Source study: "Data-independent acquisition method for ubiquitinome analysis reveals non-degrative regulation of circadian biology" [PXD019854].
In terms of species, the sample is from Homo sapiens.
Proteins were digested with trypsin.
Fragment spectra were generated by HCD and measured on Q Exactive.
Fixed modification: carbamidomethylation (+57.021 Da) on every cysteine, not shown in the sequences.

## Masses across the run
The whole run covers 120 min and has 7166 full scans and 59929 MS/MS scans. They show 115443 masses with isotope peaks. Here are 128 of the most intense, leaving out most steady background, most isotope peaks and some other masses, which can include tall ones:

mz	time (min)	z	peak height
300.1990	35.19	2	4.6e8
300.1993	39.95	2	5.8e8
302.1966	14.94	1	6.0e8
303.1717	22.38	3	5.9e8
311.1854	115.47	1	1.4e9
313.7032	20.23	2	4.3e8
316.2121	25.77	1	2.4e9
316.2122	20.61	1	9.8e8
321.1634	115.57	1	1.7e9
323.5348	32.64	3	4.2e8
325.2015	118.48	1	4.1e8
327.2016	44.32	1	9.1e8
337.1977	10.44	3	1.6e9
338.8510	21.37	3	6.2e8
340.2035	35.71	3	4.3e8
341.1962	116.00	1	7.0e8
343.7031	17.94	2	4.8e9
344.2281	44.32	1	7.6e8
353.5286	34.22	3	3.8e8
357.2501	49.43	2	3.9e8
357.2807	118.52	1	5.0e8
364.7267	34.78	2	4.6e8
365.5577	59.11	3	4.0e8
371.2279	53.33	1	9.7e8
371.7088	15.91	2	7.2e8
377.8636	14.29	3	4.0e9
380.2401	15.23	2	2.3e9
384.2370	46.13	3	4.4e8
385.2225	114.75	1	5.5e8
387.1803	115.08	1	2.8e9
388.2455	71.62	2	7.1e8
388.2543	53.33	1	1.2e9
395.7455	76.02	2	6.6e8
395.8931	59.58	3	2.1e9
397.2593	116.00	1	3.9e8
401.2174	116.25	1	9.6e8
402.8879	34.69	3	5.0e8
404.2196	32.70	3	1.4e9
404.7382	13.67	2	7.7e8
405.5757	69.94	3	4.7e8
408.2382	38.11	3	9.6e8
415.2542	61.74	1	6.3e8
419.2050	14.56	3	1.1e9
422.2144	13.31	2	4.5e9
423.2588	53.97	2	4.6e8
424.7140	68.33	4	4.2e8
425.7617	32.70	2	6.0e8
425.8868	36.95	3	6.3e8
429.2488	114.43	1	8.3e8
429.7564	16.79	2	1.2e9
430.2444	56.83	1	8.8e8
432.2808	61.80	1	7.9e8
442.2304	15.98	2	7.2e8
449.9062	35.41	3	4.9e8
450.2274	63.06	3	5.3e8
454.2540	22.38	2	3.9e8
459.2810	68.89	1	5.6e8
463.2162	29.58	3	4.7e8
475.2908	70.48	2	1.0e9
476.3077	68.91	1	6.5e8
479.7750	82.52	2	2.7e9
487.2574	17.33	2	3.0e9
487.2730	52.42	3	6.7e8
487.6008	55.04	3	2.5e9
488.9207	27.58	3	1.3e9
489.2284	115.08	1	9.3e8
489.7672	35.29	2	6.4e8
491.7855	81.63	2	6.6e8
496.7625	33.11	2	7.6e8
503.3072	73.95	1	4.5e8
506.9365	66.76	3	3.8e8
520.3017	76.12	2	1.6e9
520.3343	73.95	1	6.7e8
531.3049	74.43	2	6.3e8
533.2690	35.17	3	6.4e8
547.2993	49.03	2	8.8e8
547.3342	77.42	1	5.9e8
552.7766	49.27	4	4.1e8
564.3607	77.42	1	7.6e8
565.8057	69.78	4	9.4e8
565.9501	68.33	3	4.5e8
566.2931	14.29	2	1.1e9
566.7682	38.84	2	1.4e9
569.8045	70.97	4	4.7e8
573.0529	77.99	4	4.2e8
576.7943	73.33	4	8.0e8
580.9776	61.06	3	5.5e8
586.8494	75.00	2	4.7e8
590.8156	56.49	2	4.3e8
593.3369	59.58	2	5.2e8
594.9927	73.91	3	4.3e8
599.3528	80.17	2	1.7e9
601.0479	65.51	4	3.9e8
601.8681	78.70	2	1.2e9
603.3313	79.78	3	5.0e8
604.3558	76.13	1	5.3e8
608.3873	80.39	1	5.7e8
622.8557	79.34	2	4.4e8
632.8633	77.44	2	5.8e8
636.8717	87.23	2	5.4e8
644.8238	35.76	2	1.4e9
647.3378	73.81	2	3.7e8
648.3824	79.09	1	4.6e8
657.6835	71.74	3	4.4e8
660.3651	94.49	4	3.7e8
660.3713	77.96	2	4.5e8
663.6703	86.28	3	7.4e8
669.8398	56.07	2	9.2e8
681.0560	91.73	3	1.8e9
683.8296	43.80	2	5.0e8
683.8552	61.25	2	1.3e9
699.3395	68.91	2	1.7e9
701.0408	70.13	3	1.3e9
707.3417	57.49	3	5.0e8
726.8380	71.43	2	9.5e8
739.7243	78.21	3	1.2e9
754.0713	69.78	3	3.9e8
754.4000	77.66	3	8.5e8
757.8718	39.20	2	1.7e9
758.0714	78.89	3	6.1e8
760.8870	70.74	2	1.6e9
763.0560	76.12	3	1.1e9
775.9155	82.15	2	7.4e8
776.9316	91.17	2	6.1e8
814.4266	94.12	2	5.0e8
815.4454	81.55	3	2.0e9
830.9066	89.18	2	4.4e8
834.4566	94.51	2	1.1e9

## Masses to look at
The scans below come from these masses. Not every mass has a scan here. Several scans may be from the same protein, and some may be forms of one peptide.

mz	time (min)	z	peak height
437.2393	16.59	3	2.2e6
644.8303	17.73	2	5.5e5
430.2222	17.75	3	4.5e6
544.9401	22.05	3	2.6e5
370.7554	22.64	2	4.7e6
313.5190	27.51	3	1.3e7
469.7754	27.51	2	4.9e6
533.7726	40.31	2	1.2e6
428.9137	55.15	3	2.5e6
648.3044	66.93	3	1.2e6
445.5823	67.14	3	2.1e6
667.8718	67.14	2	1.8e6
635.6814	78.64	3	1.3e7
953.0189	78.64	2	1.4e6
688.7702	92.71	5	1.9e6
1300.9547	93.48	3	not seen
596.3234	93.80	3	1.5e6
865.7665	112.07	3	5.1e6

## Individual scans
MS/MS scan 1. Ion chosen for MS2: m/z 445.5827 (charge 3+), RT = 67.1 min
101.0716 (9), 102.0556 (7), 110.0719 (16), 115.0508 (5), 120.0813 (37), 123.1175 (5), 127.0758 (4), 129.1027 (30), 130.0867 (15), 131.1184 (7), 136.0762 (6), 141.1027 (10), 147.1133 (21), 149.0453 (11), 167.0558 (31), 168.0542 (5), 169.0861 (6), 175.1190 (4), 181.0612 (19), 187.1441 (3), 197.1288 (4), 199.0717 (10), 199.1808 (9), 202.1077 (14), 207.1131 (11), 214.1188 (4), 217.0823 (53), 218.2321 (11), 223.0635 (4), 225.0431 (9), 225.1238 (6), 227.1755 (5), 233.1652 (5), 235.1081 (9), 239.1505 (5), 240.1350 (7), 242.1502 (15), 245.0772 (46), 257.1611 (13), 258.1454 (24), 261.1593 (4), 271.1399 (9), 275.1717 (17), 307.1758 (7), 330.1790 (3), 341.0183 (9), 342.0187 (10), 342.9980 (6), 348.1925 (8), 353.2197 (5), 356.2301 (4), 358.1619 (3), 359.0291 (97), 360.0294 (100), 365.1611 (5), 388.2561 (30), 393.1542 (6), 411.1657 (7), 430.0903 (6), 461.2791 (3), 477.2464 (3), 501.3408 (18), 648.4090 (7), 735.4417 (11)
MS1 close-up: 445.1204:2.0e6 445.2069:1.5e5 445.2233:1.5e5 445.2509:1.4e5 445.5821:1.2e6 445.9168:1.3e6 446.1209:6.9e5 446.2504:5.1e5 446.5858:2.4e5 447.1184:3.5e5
Annotated peaks: 147.1133 (y1), 275.1717 (y2), 388.2561 (y3), 501.3408 (y4), 648.4090 (y5), 735.4417 (y6), 245.0772 (b2), 358.1619 (b3), 129.1027 (y1-H2O), 130.0867 (y1-NH3), 257.1611 (y2-H2O), 258.1454 (y2-NH3), 217.0823 (a2), 330.1790 (int SFI-H2O), 348.1925 (int SFI), 461.2791 (int SFIL), 477.2464 (int K[GG]SF), 101.0716 (imm Q), 102.0556 (imm E), 120.0813 (imm F)
Leading candidate: DELK[GG]SFILQK
Conf.: near certain, 99%
Runners-up: none close
Source protein: CUE domain-containing protein 2 (CUEDC2, Q9H467)

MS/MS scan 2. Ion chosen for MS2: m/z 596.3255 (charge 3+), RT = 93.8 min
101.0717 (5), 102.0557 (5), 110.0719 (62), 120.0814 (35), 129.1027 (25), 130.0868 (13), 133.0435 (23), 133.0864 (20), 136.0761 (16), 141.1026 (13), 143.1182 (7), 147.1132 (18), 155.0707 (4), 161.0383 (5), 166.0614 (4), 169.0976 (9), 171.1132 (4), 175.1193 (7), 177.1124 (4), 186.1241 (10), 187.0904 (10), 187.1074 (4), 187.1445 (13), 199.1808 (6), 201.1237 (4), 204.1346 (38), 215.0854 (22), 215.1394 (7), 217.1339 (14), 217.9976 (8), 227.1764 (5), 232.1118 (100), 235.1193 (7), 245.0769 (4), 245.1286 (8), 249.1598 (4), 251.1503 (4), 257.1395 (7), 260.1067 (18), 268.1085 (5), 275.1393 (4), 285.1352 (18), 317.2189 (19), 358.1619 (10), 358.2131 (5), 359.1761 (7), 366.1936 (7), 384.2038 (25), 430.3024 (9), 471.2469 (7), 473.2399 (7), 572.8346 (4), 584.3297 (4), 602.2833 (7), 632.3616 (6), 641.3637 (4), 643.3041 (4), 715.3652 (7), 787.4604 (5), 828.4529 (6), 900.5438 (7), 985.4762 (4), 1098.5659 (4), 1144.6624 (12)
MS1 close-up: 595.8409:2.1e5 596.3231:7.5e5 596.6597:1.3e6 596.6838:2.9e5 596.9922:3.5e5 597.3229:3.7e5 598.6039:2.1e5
Annotated peaks: 147.1132 (y1), 204.1346 (y2), 317.2189 (y3), 430.3024 (y4), 787.4604 (y7), 900.5438 (y8), 1144.6624 (y10), 572.8346 (y10 2+), 641.3637 (y11 2+), 260.1067 (b2), 359.1761 (b3), 643.3041 (b5), 129.1027 (y1-H2O), 130.0868 (y1-NH3), 186.1241 (y2-H2O), 187.1074 (y2-NH3), 632.3616 (y11-H2O 2+), 133.0435 (a1), 232.1118 (a2), 143.1182 (int IG-CO), 171.1132 (int IG), 199.1808 (int IL-CO), 217.1339 (int PF-CO), 227.1764 (int IL), 235.1193 (int HP), 245.0769 (int DE), 245.1286 (int PF), 257.1395 (int FH-CO), 285.1352 (int FH), 358.1619 (int LDE), 358.2131 (int PFL), 384.2038 (int VFH), 471.2469 (int LDEI), 473.2399 (int PFLD), 602.2833 (int PFLDE), 715.3652 (int PFLDEI), 102.0557 (imm E), 110.0719 (imm H), 120.0814 (imm F)
Leading candidate: CVVFHPFLDEILIGK
Conf.: near certain, 99%
Runners-up: none close
Source protein: DNA-directed RNA polymerase III subunit RPC8 (POLR3H, Q9Y535)

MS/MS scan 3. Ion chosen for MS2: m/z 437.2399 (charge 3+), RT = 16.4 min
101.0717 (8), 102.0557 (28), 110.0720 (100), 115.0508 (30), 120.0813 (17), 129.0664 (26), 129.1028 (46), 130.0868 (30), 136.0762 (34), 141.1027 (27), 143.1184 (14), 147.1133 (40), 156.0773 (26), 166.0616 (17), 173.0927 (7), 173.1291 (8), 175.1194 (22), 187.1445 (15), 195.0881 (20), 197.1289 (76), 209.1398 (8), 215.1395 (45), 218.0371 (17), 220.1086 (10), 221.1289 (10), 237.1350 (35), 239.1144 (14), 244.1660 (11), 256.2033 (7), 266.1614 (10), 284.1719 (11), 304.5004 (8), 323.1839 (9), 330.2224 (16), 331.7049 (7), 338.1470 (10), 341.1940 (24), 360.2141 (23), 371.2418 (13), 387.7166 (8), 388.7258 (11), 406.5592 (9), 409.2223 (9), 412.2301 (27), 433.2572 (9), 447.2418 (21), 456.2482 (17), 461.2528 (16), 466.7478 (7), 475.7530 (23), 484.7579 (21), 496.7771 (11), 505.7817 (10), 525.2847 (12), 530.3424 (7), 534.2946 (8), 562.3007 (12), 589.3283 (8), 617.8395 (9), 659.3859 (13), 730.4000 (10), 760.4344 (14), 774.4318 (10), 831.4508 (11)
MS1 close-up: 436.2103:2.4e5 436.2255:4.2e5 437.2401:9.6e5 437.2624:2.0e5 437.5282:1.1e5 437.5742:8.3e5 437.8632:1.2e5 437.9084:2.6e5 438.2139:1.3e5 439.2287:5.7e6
Annotated peaks: 147.1133 (y1), 284.1719 (y2), 341.1940 (y3), 730.4000 (y5), 831.4508 (y6), 484.7579 (y7 2+), 534.2946 (y8 2+), 129.1028 (y1-H2O), 130.0868 (y1-NH3), 266.1614 (y2-H2O), 323.1839 (y3-H2O), 475.7530 (y7-H2O 2+), 525.2847 (y8-H2O 2+), 461.2528 (b4-H2O), 562.3007 (b5-H2O), 102.0557 (a1), 215.1395 (a2), 110.0720 (imm H), 120.0813 (imm F)
Leading candidate: EIVHTFK[GG]GHK
Conf.: near certain, 98%
Runners-up: none close
Source protein: WD repeat-containing protein 36 (WDR36, Q8NI36)

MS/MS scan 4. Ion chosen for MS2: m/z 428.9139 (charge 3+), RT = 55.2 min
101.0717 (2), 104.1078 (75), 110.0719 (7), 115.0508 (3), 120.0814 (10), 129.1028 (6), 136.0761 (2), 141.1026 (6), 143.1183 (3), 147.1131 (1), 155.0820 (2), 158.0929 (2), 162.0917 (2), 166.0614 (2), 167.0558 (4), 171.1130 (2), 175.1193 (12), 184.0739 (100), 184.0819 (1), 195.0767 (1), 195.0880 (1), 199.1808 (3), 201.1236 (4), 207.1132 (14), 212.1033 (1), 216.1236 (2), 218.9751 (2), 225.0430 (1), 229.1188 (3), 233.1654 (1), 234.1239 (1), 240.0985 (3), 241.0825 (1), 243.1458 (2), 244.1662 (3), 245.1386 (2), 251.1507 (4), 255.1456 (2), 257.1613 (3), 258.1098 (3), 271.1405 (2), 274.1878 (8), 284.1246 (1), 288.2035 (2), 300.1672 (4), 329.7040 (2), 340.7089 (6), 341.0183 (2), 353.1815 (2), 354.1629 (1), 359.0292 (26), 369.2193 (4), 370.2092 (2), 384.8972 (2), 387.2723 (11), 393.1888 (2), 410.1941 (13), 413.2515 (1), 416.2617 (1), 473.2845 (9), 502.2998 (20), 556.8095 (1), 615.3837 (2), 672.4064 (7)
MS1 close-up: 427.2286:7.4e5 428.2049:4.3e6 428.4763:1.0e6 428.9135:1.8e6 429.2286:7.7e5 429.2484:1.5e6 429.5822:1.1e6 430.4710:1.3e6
Annotated peaks: 175.1193 (y1), 274.1878 (y2), 387.2723 (y3), 502.2998 (y4), 615.3837 (y5), 672.4064 (y6), 258.1098 (b2), 158.0929 (y1-NH3), 257.1613 (y2-NH3), 240.0985 (b2-H2O), 241.0825 (b2-NH3), 353.1815 (b3-H2O), 354.1629 (b3-NH3), 101.0717 (a1)
Leading candidate: QELK[GG]GLDIVR
Conf.: near certain, 99%
Runners-up: none close
Source protein: DNA polymerase alpha catalytic subunit (POLA1, P09884)

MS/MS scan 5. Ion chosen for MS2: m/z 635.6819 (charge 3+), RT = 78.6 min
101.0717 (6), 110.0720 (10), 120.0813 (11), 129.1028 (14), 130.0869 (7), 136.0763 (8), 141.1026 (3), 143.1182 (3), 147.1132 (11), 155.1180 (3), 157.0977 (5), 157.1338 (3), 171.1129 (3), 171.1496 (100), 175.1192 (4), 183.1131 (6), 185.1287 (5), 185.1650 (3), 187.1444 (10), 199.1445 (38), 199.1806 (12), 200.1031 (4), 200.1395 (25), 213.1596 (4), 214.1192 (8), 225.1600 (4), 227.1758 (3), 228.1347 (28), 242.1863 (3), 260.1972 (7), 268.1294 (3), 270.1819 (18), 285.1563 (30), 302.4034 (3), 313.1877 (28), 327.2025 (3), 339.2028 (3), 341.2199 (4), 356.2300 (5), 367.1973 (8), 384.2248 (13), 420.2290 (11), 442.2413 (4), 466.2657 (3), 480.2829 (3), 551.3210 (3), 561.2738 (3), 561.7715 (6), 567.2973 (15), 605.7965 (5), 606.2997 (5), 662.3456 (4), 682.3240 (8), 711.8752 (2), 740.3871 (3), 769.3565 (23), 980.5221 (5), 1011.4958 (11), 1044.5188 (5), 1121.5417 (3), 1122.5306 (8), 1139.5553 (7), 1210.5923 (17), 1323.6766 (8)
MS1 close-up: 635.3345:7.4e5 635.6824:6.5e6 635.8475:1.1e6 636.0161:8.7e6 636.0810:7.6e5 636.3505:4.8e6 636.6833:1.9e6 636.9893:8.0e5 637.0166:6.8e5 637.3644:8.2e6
Annotated peaks: 147.1132 (y1), 260.1972 (y2), 420.2290 (y3), 567.2973 (y4), 682.3240 (y5), 769.3565 (y6), 1011.4958 (y7), 1139.5553 (y8), 1210.5923 (y9), 605.7965 (y9 2+), 1323.6766 (y10), 662.3456 (y10 2+), 711.8752 (y11 2+), 740.3871 (y12 2+), 199.1445 (b2), 313.1877 (b3), 129.1028 (y1-H2O), 130.0869 (y1-NH3), 242.1863 (y2-H2O), 1121.5417 (y8-H2O), 1122.5306 (y8-NH3), 561.2738 (y8-H2O 2+), 561.7715 (y8-NH3 2+), 466.2657 (b5-NH3), 171.1496 (a2), 143.1182 (int LG-CO), 157.0977 (int GV), 157.1338 (int LA-CO), 171.1129 (int LG), 185.1287 (int LA), 185.1650 (int VL-CO), 200.1031 (int AQ), 200.1395 (int NL-CO), 213.1596 (int VL), 214.1192 (int VN), 228.1347 (int NL), 270.1819 (int LGV), 285.1563 (int NLG), 327.2025 (int VNL), 341.2199 (int GVLA), 384.2248 (int VNLG), 442.2413 (int AQK[GG]), 101.0717 (imm Q), 120.0813 (imm F), 606.2997 (y9 2+ 13C)
Leading candidate: VVNLGVLAQK[GG]SDFCLK
Conf.: near certain, 99%
Runners-up: none close
Source protein: WD repeat-containing protein 36 (WDR36, Q8NI36)

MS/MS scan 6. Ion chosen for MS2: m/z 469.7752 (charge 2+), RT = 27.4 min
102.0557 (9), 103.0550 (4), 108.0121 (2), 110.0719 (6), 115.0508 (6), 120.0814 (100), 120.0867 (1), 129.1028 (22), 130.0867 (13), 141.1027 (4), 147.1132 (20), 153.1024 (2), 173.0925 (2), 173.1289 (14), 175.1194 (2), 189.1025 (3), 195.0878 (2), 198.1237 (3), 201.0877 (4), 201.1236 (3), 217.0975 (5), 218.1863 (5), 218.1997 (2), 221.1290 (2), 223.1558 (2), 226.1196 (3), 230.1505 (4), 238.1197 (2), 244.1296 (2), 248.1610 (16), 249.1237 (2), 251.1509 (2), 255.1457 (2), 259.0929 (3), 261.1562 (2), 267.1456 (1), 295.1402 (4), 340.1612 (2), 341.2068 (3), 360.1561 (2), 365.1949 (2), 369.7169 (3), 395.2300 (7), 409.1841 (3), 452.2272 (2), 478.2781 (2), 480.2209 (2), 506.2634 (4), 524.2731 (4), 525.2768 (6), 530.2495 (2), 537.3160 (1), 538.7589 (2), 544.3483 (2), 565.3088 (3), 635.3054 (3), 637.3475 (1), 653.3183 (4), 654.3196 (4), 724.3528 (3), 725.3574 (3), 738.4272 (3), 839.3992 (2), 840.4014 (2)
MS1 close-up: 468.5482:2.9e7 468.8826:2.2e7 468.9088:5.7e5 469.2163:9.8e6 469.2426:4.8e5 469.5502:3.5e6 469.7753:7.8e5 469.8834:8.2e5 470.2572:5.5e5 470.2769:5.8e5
Annotated peaks: 147.1132 (y1), 261.1562 (y2), 544.3483 (y5), 341.2068 (y6 2+), 738.4272 (y7), 369.7169 (y7 2+), 201.1236 (b2), 452.2272 (b5), 565.3088 (b6), 129.1028 (y1-H2O), 130.0867 (y1-NH3), 244.1296 (y2-NH3), 189.1025 (b4-H2O 2+), 173.1289 (a2), 230.1505 (a3), 537.3160 (a6), 365.1949 (int LGHG), 110.0719 (imm H)
Leading candidate: SLGHGLINK
Conf.: near certain, 99%
Runners-up: none close
Source protein: WD repeat-containing protein 36 (WDR36, Q8NI36)

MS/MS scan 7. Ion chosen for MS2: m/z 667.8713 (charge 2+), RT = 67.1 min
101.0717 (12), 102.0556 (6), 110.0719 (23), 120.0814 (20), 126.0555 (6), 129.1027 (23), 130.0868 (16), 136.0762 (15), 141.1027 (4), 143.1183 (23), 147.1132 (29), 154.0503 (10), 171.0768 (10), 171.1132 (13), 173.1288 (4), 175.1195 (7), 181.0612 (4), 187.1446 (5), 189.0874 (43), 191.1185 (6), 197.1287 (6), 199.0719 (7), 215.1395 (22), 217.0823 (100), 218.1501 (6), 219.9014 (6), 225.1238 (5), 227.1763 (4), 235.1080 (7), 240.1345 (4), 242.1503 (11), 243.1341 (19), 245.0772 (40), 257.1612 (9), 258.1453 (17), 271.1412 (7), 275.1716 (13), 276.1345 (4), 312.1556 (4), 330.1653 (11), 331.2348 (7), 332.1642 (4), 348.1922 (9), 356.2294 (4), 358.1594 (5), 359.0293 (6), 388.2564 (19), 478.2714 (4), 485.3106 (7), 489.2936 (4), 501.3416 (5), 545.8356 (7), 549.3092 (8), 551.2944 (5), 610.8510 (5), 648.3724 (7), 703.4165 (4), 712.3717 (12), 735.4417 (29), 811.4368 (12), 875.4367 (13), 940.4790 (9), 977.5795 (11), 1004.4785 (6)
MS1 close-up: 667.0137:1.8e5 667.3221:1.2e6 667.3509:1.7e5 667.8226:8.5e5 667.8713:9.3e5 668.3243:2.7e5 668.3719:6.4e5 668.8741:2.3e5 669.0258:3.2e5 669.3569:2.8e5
The same neutral mass as scan 1, in a different charge state and at about the same time. The peaks in common include that scan's b2, b3, y1, y2, y3, y4 and y6.
Annotated peaks: 147.1132 (y1), 275.1716 (y2), 388.2564 (y3), 501.3416 (y4), 735.4417 (y6), 977.5795 (y7), 489.2936 (y7 2+), 545.8356 (y8 2+), 245.0772 (b2), 358.1594 (b3), 129.1027 (y1-H2O), 130.0868 (y1-NH3), 257.1612 (y2-H2O), 258.1453 (y2-NH3), 217.0823 (a2), 330.1653 (a3), 215.1395 (int EL-CO), 225.1238 (int EL-H2O), 227.1763 (int IL), 235.1080 (int SF), 242.1503 (int LQ), 243.1341 (int EL), 348.1922 (int SFI), 356.2294 (int LK[GG]), 101.0717 (imm Q), 102.0556 (imm E), 120.0814 (imm F)
Leading candidate: DELK[GG]SFILQK
Conf.: near certain, 99%
Runners-up: none close
Source protein: CUE domain-containing protein 2 (CUEDC2, Q9H467)
Further peaks fit a co-eluting peptide: SEIEYYAM[Oxidation]LAK (2+), giving 218.1501 (y2), 331.2348 (y3), 478.2714 (y4), 549.3092 (y5), 712.3717 (y6), 875.4367 (y7), 1004.4785 (y8)

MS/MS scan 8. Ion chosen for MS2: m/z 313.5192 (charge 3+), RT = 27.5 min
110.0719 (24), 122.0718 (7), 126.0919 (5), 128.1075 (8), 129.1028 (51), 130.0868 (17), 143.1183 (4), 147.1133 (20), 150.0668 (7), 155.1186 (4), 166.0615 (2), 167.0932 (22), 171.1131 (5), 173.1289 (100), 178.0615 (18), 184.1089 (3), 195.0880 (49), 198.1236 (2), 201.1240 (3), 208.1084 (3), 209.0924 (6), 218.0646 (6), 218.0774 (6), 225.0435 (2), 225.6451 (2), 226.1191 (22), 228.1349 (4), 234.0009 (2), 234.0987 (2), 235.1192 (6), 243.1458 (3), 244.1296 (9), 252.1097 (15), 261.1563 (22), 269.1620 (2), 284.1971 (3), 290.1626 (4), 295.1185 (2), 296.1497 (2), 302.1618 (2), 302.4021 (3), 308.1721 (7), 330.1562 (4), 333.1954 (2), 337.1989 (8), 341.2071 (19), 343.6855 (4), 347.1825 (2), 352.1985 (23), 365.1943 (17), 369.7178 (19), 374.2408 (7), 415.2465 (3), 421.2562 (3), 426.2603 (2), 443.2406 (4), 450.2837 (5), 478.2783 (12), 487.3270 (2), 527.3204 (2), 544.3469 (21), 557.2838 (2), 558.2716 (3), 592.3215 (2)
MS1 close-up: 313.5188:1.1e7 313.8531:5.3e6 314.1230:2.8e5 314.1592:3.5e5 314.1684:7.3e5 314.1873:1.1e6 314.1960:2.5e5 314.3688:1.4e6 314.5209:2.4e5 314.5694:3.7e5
Same neutral mass as scan 6, in a different charge state and at about the same time. Shared peaks include that scan's b2, y1, y2, y5, y6 2+ and y7 2+.
Annotated peaks: 147.1133 (y1), 261.1563 (y2), 374.2408 (y3), 487.3270 (y4), 544.3469 (y5), 341.2071 (y6 2+), 369.7178 (y7 2+), 426.2603 (y8 2+), 201.1240 (b2), 129.1028 (y1-H2O), 130.0868 (y1-NH3), 243.1458 (y2-H2O), 244.1296 (y2-NH3), 527.3204 (y5-NH3), 173.1289 (a2), 143.1183 (int LG-CO), 167.0932 (int GH-CO), 171.1131 (int LG), 195.0880 (int GH), 228.1349 (int IN), 252.1097 (int GHG), 284.1971 (int GLI), 308.1721 (int LGH), 365.1943 (int LGHG), 421.2562 (int HGLI), 110.0719 (imm H)
Leading candidate: SLGHGLINK
Conf.: near certain, 99%
Runners-up: none close
Source protein: WD repeat-containing protein 36 (WDR36, Q8NI36)

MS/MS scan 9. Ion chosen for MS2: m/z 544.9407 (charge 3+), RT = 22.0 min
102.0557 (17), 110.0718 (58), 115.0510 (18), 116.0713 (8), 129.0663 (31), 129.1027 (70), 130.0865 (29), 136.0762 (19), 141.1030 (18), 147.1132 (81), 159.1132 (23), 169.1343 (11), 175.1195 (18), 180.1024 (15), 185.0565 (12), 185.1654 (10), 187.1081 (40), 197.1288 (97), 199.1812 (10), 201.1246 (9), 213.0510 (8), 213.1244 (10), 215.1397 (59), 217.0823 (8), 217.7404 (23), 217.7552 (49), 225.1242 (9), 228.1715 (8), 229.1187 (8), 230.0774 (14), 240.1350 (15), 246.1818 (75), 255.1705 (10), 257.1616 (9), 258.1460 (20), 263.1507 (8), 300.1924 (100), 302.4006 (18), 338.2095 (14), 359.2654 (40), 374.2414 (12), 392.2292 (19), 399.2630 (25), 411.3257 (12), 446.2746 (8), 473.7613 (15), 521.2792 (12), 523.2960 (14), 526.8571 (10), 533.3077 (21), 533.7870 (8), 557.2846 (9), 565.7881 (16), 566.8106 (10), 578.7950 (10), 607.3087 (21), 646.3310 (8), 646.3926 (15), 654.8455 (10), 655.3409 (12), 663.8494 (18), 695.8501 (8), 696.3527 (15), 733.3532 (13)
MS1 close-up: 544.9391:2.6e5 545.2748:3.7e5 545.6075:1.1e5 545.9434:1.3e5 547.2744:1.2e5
Annotated peaks: 147.1132 (y1), 374.2414 (y3), 521.2792 (y4), 565.7881 (y8 2+), 695.8501 (y10 2+), 129.1027 (y1-H2O), 130.0865 (y1-NH3), 257.1616 (y2-H2O), 258.1460 (y2-NH3), 533.7870 (y8-CH4SO 2+), 663.8494 (y10-CH4SO 2+), 225.1242 (b2-H2O), 338.2095 (b3-H2O), 102.0557 (a1), 215.1397 (a2), 110.0718 (imm H)
Leading candidate: EILM[Oxidation]HTK[GG]EM[Oxidation]VQK
Conf.: very likely, 90%
Runners-up: none close
Source protein: DNA polymerase alpha catalytic subunit (POLA1, P09884)

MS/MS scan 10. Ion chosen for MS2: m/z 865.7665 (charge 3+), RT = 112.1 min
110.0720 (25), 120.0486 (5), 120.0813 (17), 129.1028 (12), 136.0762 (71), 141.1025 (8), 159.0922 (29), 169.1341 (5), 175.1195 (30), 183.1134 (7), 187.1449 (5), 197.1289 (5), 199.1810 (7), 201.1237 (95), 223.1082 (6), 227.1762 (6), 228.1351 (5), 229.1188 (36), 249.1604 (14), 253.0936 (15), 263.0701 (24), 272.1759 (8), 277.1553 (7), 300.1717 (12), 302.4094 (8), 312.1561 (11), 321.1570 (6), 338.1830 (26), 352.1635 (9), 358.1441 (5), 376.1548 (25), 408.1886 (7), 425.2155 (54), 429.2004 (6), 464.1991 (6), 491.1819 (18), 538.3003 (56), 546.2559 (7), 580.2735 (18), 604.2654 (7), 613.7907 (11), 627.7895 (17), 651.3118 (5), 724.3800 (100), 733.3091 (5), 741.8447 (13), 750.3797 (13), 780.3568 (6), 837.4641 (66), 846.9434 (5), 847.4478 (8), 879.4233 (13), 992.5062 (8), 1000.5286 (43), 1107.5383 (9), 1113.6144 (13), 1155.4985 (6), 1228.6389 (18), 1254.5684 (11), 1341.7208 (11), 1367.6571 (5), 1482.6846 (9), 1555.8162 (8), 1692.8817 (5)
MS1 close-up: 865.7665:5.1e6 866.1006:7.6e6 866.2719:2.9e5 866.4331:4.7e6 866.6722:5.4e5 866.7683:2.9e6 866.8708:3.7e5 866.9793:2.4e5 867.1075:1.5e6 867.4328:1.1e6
Annotated peaks: 175.1195 (y1), 338.1830 (y2), 425.2155 (y3), 538.3003 (y4), 724.3800 (y5), 837.4641 (y6), 1000.5286 (y7), 1113.6144 (y8), 1228.6389 (y9), 1341.7208 (y10), 1555.8162 (y12), 1692.8817 (y13), 846.9434 (y13 2+), 229.1188 (b2), 376.1548 (b3), 491.1819 (b4), 604.2654 (b5), 733.3091 (b6), 1155.4985 (b10), 1254.5684 (b11), 627.7895 (b11 2+), 1367.6571 (b12), 1482.6846 (b13), 741.8447 (b13 2+), 321.1570 (y2-NH3), 408.1886 (y3-NH3), 312.1561 (b3-CH4SO), 358.1441 (b3-H2O), 201.1237 (a2), 249.1604 (int LY-CO), 253.0936 (int HD), 263.0701 (int M[Oxidation]D), 272.1759 (int LW-CO), 277.1553 (int LY), 300.1717 (int LW), 352.1635 (int VHD), 429.2004 (int DLEA), 110.0720 (imm H), 136.0762 (imm Y), 159.0922 (imm W), 847.4478 (y13 2+ 13C)
Leading candidate: DLM[Oxidation]DLEAVHDVLDLYLWLSYR
Conf.: near certain, 99%
Runners-up: none close
Source protein: ATP-dependent RNA helicase SUPV3L1, mitochondrial (SUPV3L1, Q8IYB8)

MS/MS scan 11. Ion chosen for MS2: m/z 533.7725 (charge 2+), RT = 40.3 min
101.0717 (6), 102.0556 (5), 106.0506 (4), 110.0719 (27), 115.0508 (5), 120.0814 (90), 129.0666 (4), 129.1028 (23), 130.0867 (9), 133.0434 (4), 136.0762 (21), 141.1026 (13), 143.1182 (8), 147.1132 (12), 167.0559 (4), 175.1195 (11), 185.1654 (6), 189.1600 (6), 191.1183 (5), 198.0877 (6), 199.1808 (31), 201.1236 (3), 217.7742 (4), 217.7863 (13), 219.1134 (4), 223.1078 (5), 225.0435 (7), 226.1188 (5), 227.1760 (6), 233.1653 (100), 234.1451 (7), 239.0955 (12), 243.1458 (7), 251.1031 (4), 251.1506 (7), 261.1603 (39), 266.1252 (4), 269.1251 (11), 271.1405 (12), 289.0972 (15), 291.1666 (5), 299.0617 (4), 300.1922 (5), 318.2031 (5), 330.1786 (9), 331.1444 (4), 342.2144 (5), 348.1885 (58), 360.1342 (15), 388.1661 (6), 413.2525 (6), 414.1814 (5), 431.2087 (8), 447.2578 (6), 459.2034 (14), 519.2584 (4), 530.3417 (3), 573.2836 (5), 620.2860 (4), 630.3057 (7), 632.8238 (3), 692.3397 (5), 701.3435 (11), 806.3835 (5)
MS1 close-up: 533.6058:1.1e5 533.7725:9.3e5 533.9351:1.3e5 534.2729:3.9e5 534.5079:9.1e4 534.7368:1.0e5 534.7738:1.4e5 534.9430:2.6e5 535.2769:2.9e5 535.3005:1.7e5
Annotated peaks: 106.0506 (y1), 348.1885 (y2), 447.2578 (y3), 806.3835 (y7), 261.1603 (b2), 620.2860 (b6), 330.1786 (y2-H2O), 701.3435 (b7-H2O), 233.1653 (a2), 101.0717 (int AG-CO), 129.0666 (int AG), 191.1183 (int FA-CO), 219.1134 (int FA), 289.0972 (int AGC), 331.1444 (int CAV), 342.2144 (int VK[GG]), 360.1342 (int AGCA), 388.1661 (int GCAV), 413.2525 (int AVK[GG]), 573.2836 (int CAVK[GG]), 120.0814 (imm F), 133.0434 (imm C(cam))
Leading candidate: LFAGCAVK[GG]S
Conf.: near certain, 98%
Runners-up: none close
Source protein: DNA polymerase alpha catalytic subunit (POLA1, P09884)

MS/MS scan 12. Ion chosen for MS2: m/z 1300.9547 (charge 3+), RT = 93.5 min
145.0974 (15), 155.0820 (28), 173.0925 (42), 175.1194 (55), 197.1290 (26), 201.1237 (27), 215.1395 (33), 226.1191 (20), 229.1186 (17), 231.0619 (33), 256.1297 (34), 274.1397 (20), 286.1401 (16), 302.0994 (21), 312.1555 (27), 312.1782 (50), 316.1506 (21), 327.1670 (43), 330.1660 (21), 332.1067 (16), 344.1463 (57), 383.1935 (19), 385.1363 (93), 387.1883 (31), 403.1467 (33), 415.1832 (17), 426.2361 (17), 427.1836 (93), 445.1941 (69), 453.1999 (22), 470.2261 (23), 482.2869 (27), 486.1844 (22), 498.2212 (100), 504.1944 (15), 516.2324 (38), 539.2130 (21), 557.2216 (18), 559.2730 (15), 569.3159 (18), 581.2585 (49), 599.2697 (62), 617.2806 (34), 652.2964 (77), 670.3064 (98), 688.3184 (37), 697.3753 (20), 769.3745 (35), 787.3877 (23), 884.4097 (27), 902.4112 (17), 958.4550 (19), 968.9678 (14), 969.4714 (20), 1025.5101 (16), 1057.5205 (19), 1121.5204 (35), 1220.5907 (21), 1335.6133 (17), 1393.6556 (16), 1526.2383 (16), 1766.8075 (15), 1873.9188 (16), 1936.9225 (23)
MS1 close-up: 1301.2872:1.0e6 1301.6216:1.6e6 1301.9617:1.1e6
Annotated peaks: 175.1194 (y1), 312.1782 (y2), 482.2869 (y4), 569.3159 (y5), 697.3753 (y6), 958.4550 (y8), 1121.5204 (y9), 1220.5907 (y10), 1335.6133 (y11), 1766.8075 (y16), 1936.9225 (y18), 968.9678 (y18 2+), 1025.5101 (y19 2+), 231.0619 (b2), 344.1463 (b3), 445.1941 (b4), 516.2324 (b5), 617.2806 (b6), 688.3184 (b7), 787.3877 (b8), 902.4112 (b9), 1057.5205 (y9-CH4SO), 427.1836 (b4-H2O), 498.2212 (b5-H2O), 599.2697 (b6-H2O), 670.3064 (b7-H2O), 769.3745 (b8-H2O), 884.4097 (b9-H2O), 316.1506 (a3), 145.0974 (int TA-CO), 155.0820 (int TA-H2O), 173.0925 (int TA), 197.1290 (int IT-H2O), 201.1237 (int LS), 215.1395 (int IT), 229.1186 (int DI), 256.1297 (int TAT-H2O), 274.1397 (int TAT), 286.1401 (int AVD), 312.1555 (int DIT-H2O), 330.1660 (int DIT), 387.1883 (int TAVD), 969.4714 (y18 2+ 13C)
Leading candidate: DDITATAVDITSCGNFAVIGLSSGTVDVYNM[Oxidation]QSGIHR
Conf.: near certain, 99%
Runners-up: none close
Source protein: WD repeat-containing protein 36 (WDR36, Q8NI36)

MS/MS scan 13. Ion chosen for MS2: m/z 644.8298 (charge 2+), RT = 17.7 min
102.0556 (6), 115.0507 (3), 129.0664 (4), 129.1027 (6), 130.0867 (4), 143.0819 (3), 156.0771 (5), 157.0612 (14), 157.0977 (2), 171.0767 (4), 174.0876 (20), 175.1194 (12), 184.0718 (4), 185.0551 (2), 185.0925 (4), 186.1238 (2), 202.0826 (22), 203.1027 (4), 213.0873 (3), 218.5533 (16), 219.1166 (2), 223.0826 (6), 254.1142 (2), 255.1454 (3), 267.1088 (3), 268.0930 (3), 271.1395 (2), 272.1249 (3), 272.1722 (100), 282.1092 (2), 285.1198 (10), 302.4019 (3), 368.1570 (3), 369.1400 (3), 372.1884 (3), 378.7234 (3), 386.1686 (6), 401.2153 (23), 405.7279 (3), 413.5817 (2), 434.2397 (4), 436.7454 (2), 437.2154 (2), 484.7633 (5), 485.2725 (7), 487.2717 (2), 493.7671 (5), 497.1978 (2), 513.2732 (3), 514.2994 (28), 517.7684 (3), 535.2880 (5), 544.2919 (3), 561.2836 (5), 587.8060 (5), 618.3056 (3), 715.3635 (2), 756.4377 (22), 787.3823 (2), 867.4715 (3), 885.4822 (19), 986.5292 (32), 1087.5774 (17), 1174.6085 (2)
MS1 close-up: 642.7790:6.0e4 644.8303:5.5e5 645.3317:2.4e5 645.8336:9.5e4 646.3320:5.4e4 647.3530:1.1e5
Annotated peaks: 175.1194 (y1), 272.1722 (y2), 401.2153 (y3), 514.2994 (y4), 756.4377 (y5), 378.7234 (y5 2+), 885.4822 (y6), 986.5292 (y7), 493.7671 (y7 2+), 1087.5774 (y8), 544.2919 (y8 2+), 1174.6085 (y9), 587.8060 (y9 2+), 202.0826 (b2), 255.1454 (y2-NH3), 867.4715 (y6-H2O), 434.2397 (y6-H2O 2+), 484.7633 (y7-H2O 2+), 535.2880 (y8-H2O 2+), 184.0718 (b2-H2O), 185.0551 (b2-NH3), 285.1198 (b3-H2O), 386.1686 (b4-H2O), 174.0876 (a2), 185.0925 (int TT-H2O), 203.1027 (int TT), 372.1884 (int EK[GG]), 485.2725 (int EK[GG]I), 102.0556 (imm E)
Leading candidate: NSTTEK[GG]IEPR
Conf.: near certain, 99%
Runners-up: none close
Source protein: Conserved oligomeric Golgi complex subunit 4 (COG4, Q9H9E3)

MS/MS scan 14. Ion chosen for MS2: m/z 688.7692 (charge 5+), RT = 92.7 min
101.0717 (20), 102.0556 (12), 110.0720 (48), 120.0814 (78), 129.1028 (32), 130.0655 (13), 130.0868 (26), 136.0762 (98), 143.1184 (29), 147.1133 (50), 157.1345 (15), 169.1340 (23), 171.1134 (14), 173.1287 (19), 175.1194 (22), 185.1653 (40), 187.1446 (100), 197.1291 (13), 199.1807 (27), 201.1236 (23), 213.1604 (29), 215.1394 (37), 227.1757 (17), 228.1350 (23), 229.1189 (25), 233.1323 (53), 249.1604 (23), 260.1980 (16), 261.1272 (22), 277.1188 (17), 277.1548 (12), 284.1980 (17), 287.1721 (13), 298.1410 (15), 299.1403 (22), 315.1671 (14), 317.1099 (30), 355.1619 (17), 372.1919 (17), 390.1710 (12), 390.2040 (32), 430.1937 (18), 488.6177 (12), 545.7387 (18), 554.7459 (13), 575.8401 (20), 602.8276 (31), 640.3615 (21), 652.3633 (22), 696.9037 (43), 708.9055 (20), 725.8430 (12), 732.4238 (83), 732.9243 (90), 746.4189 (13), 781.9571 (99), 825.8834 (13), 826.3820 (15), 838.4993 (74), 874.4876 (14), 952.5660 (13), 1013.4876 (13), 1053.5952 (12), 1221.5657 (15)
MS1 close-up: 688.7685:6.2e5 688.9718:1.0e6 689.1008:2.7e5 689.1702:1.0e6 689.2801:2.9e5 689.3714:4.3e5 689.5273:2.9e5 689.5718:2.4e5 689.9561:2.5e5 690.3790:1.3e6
Annotated peaks: nothing assigned
Leading candidate: unknown

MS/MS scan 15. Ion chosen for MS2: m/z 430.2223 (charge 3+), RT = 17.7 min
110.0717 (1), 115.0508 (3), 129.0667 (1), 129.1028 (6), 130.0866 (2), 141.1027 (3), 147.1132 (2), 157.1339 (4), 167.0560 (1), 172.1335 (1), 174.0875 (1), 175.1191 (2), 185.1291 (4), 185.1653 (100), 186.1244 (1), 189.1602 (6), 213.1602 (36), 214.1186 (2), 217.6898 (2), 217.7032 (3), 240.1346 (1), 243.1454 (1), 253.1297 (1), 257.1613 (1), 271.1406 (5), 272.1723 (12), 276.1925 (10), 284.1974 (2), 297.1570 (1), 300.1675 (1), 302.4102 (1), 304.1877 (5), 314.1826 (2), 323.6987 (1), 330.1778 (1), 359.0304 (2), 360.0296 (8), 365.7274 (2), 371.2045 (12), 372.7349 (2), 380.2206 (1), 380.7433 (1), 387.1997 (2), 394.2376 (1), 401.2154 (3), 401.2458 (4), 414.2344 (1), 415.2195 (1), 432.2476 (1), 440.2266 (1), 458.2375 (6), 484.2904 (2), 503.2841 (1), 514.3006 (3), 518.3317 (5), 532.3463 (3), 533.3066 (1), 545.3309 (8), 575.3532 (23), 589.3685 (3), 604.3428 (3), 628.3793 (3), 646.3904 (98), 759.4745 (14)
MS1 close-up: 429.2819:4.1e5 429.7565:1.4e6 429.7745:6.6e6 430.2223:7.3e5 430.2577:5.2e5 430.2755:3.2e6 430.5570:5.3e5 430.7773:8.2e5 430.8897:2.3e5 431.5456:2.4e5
Same neutral mass as scan 13, in a different charge state and at about the same time. Shared peaks include that scan's y1, y2, y3 and y4.
Annotated peaks: 175.1191 (y1), 272.1723 (y2), 401.2154 (y3), 514.3006 (y4), 174.0875 (a2)
Leading candidate: NSTTEK[GG]IEPR
Conf.: likely, 65%
Runners-up: QKSGDTTLGPER, long shot, 5%
Source protein: Conserved oligomeric Golgi complex subunit 4 (COG4, Q9H9E3), if the peptide is right

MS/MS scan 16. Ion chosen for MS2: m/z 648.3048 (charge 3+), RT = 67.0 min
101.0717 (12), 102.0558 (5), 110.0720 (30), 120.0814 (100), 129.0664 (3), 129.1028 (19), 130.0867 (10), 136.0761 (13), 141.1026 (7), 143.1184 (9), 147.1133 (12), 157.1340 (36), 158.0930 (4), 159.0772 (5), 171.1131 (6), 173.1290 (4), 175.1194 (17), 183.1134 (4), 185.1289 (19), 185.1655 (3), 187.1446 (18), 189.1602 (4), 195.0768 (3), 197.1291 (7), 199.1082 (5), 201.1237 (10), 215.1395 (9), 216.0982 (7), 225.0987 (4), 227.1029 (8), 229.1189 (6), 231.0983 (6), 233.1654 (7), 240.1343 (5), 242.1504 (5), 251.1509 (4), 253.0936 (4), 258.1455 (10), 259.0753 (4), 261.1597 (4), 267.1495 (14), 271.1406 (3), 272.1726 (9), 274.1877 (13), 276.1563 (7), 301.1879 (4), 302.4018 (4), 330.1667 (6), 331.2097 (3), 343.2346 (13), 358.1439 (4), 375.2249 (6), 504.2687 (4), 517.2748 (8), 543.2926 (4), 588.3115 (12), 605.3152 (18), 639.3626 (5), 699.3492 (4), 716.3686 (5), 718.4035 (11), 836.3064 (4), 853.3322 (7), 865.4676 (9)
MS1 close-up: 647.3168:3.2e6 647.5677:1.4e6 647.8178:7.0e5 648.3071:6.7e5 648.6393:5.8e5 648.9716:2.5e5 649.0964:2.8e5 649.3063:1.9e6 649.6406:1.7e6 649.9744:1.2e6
Annotated peaks: 147.1133 (y1), 276.1563 (y2), 375.2249 (y3), 504.2687 (y4), 605.3152 (y5), 718.4035 (y6), 865.4676 (y7), 836.3064 (b6), 129.1028 (y1-H2O), 130.0867 (y1-NH3), 258.1455 (y2-H2O), 267.1495 (a2), 330.1667 (int TEV), 102.0558 (imm E), 110.0720 (imm H), 120.0814 (imm F)
Leading candidate: FFDHCEK[GG]FLTEVEK
Conf.: near certain, 99%
Runners-up: none close
Source protein: Multiple inositol polyphosphate phosphatase 1 (MINPP1, Q9UNW1)

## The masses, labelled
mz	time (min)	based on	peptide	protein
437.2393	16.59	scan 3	EIVHTFK[GG]GHK	WDR36
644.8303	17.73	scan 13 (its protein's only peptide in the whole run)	NSTTEK[GG]IEPR	COG4 (rests on one peptide)
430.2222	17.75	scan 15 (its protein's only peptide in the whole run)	NSTTEK[GG]IEPR (uncertain)	COG4, if the peptide is right (rests on one peptide)
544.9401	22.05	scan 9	EILM[Oxidation]HTK[GG]EM[Oxidation]VQK	POLA1
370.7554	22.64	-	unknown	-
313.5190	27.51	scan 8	SLGHGLINK	WDR36
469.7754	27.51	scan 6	SLGHGLINK	WDR36
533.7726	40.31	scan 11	LFAGCAVK[GG]S	POLA1
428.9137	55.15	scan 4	QELK[GG]GLDIVR	POLA1
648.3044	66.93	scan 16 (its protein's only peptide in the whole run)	FFDHCEK[GG]FLTEVEK	MINPP1 (rests on one peptide)
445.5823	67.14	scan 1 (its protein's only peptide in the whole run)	DELK[GG]SFILQK	CUEDC2 (rests on one peptide)
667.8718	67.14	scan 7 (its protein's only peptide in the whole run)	DELK[GG]SFILQK	CUEDC2 (rests on one peptide)
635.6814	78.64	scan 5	VVNLGVLAQK[GG]SDFCLK	WDR36
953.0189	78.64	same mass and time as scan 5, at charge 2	VVNLGVLAQK[GG]SDFCLK	WDR36
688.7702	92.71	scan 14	unknown	-
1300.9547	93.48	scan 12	DDITATAVDITSCGNFAVIGLSSGTVDVYNM[Oxidation]QSGIHR	WDR36
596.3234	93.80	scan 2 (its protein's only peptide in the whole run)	CVVFHPFLDEILIGK	POLR3H (rests on one peptide)
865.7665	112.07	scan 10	DLM[Oxidation]DLEAVHDVLDLYLWLSYR	SUPV3L1

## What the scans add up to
- Scans 3, 5, 6, 8 and 12: 4 peptides of WD repeat-containing protein 36 (WDR36, Q8NI36). These scans cover residues 97-106, 361-369, 437-473 and 759-774 of its 895 residues.
- Scans 4, 9 and 11: 3 peptides of DNA polymerase alpha catalytic subunit (POLA1, P09884). These scans cover residues 982-993, 1072-1081 and 1454-1462 of its 1462 residues.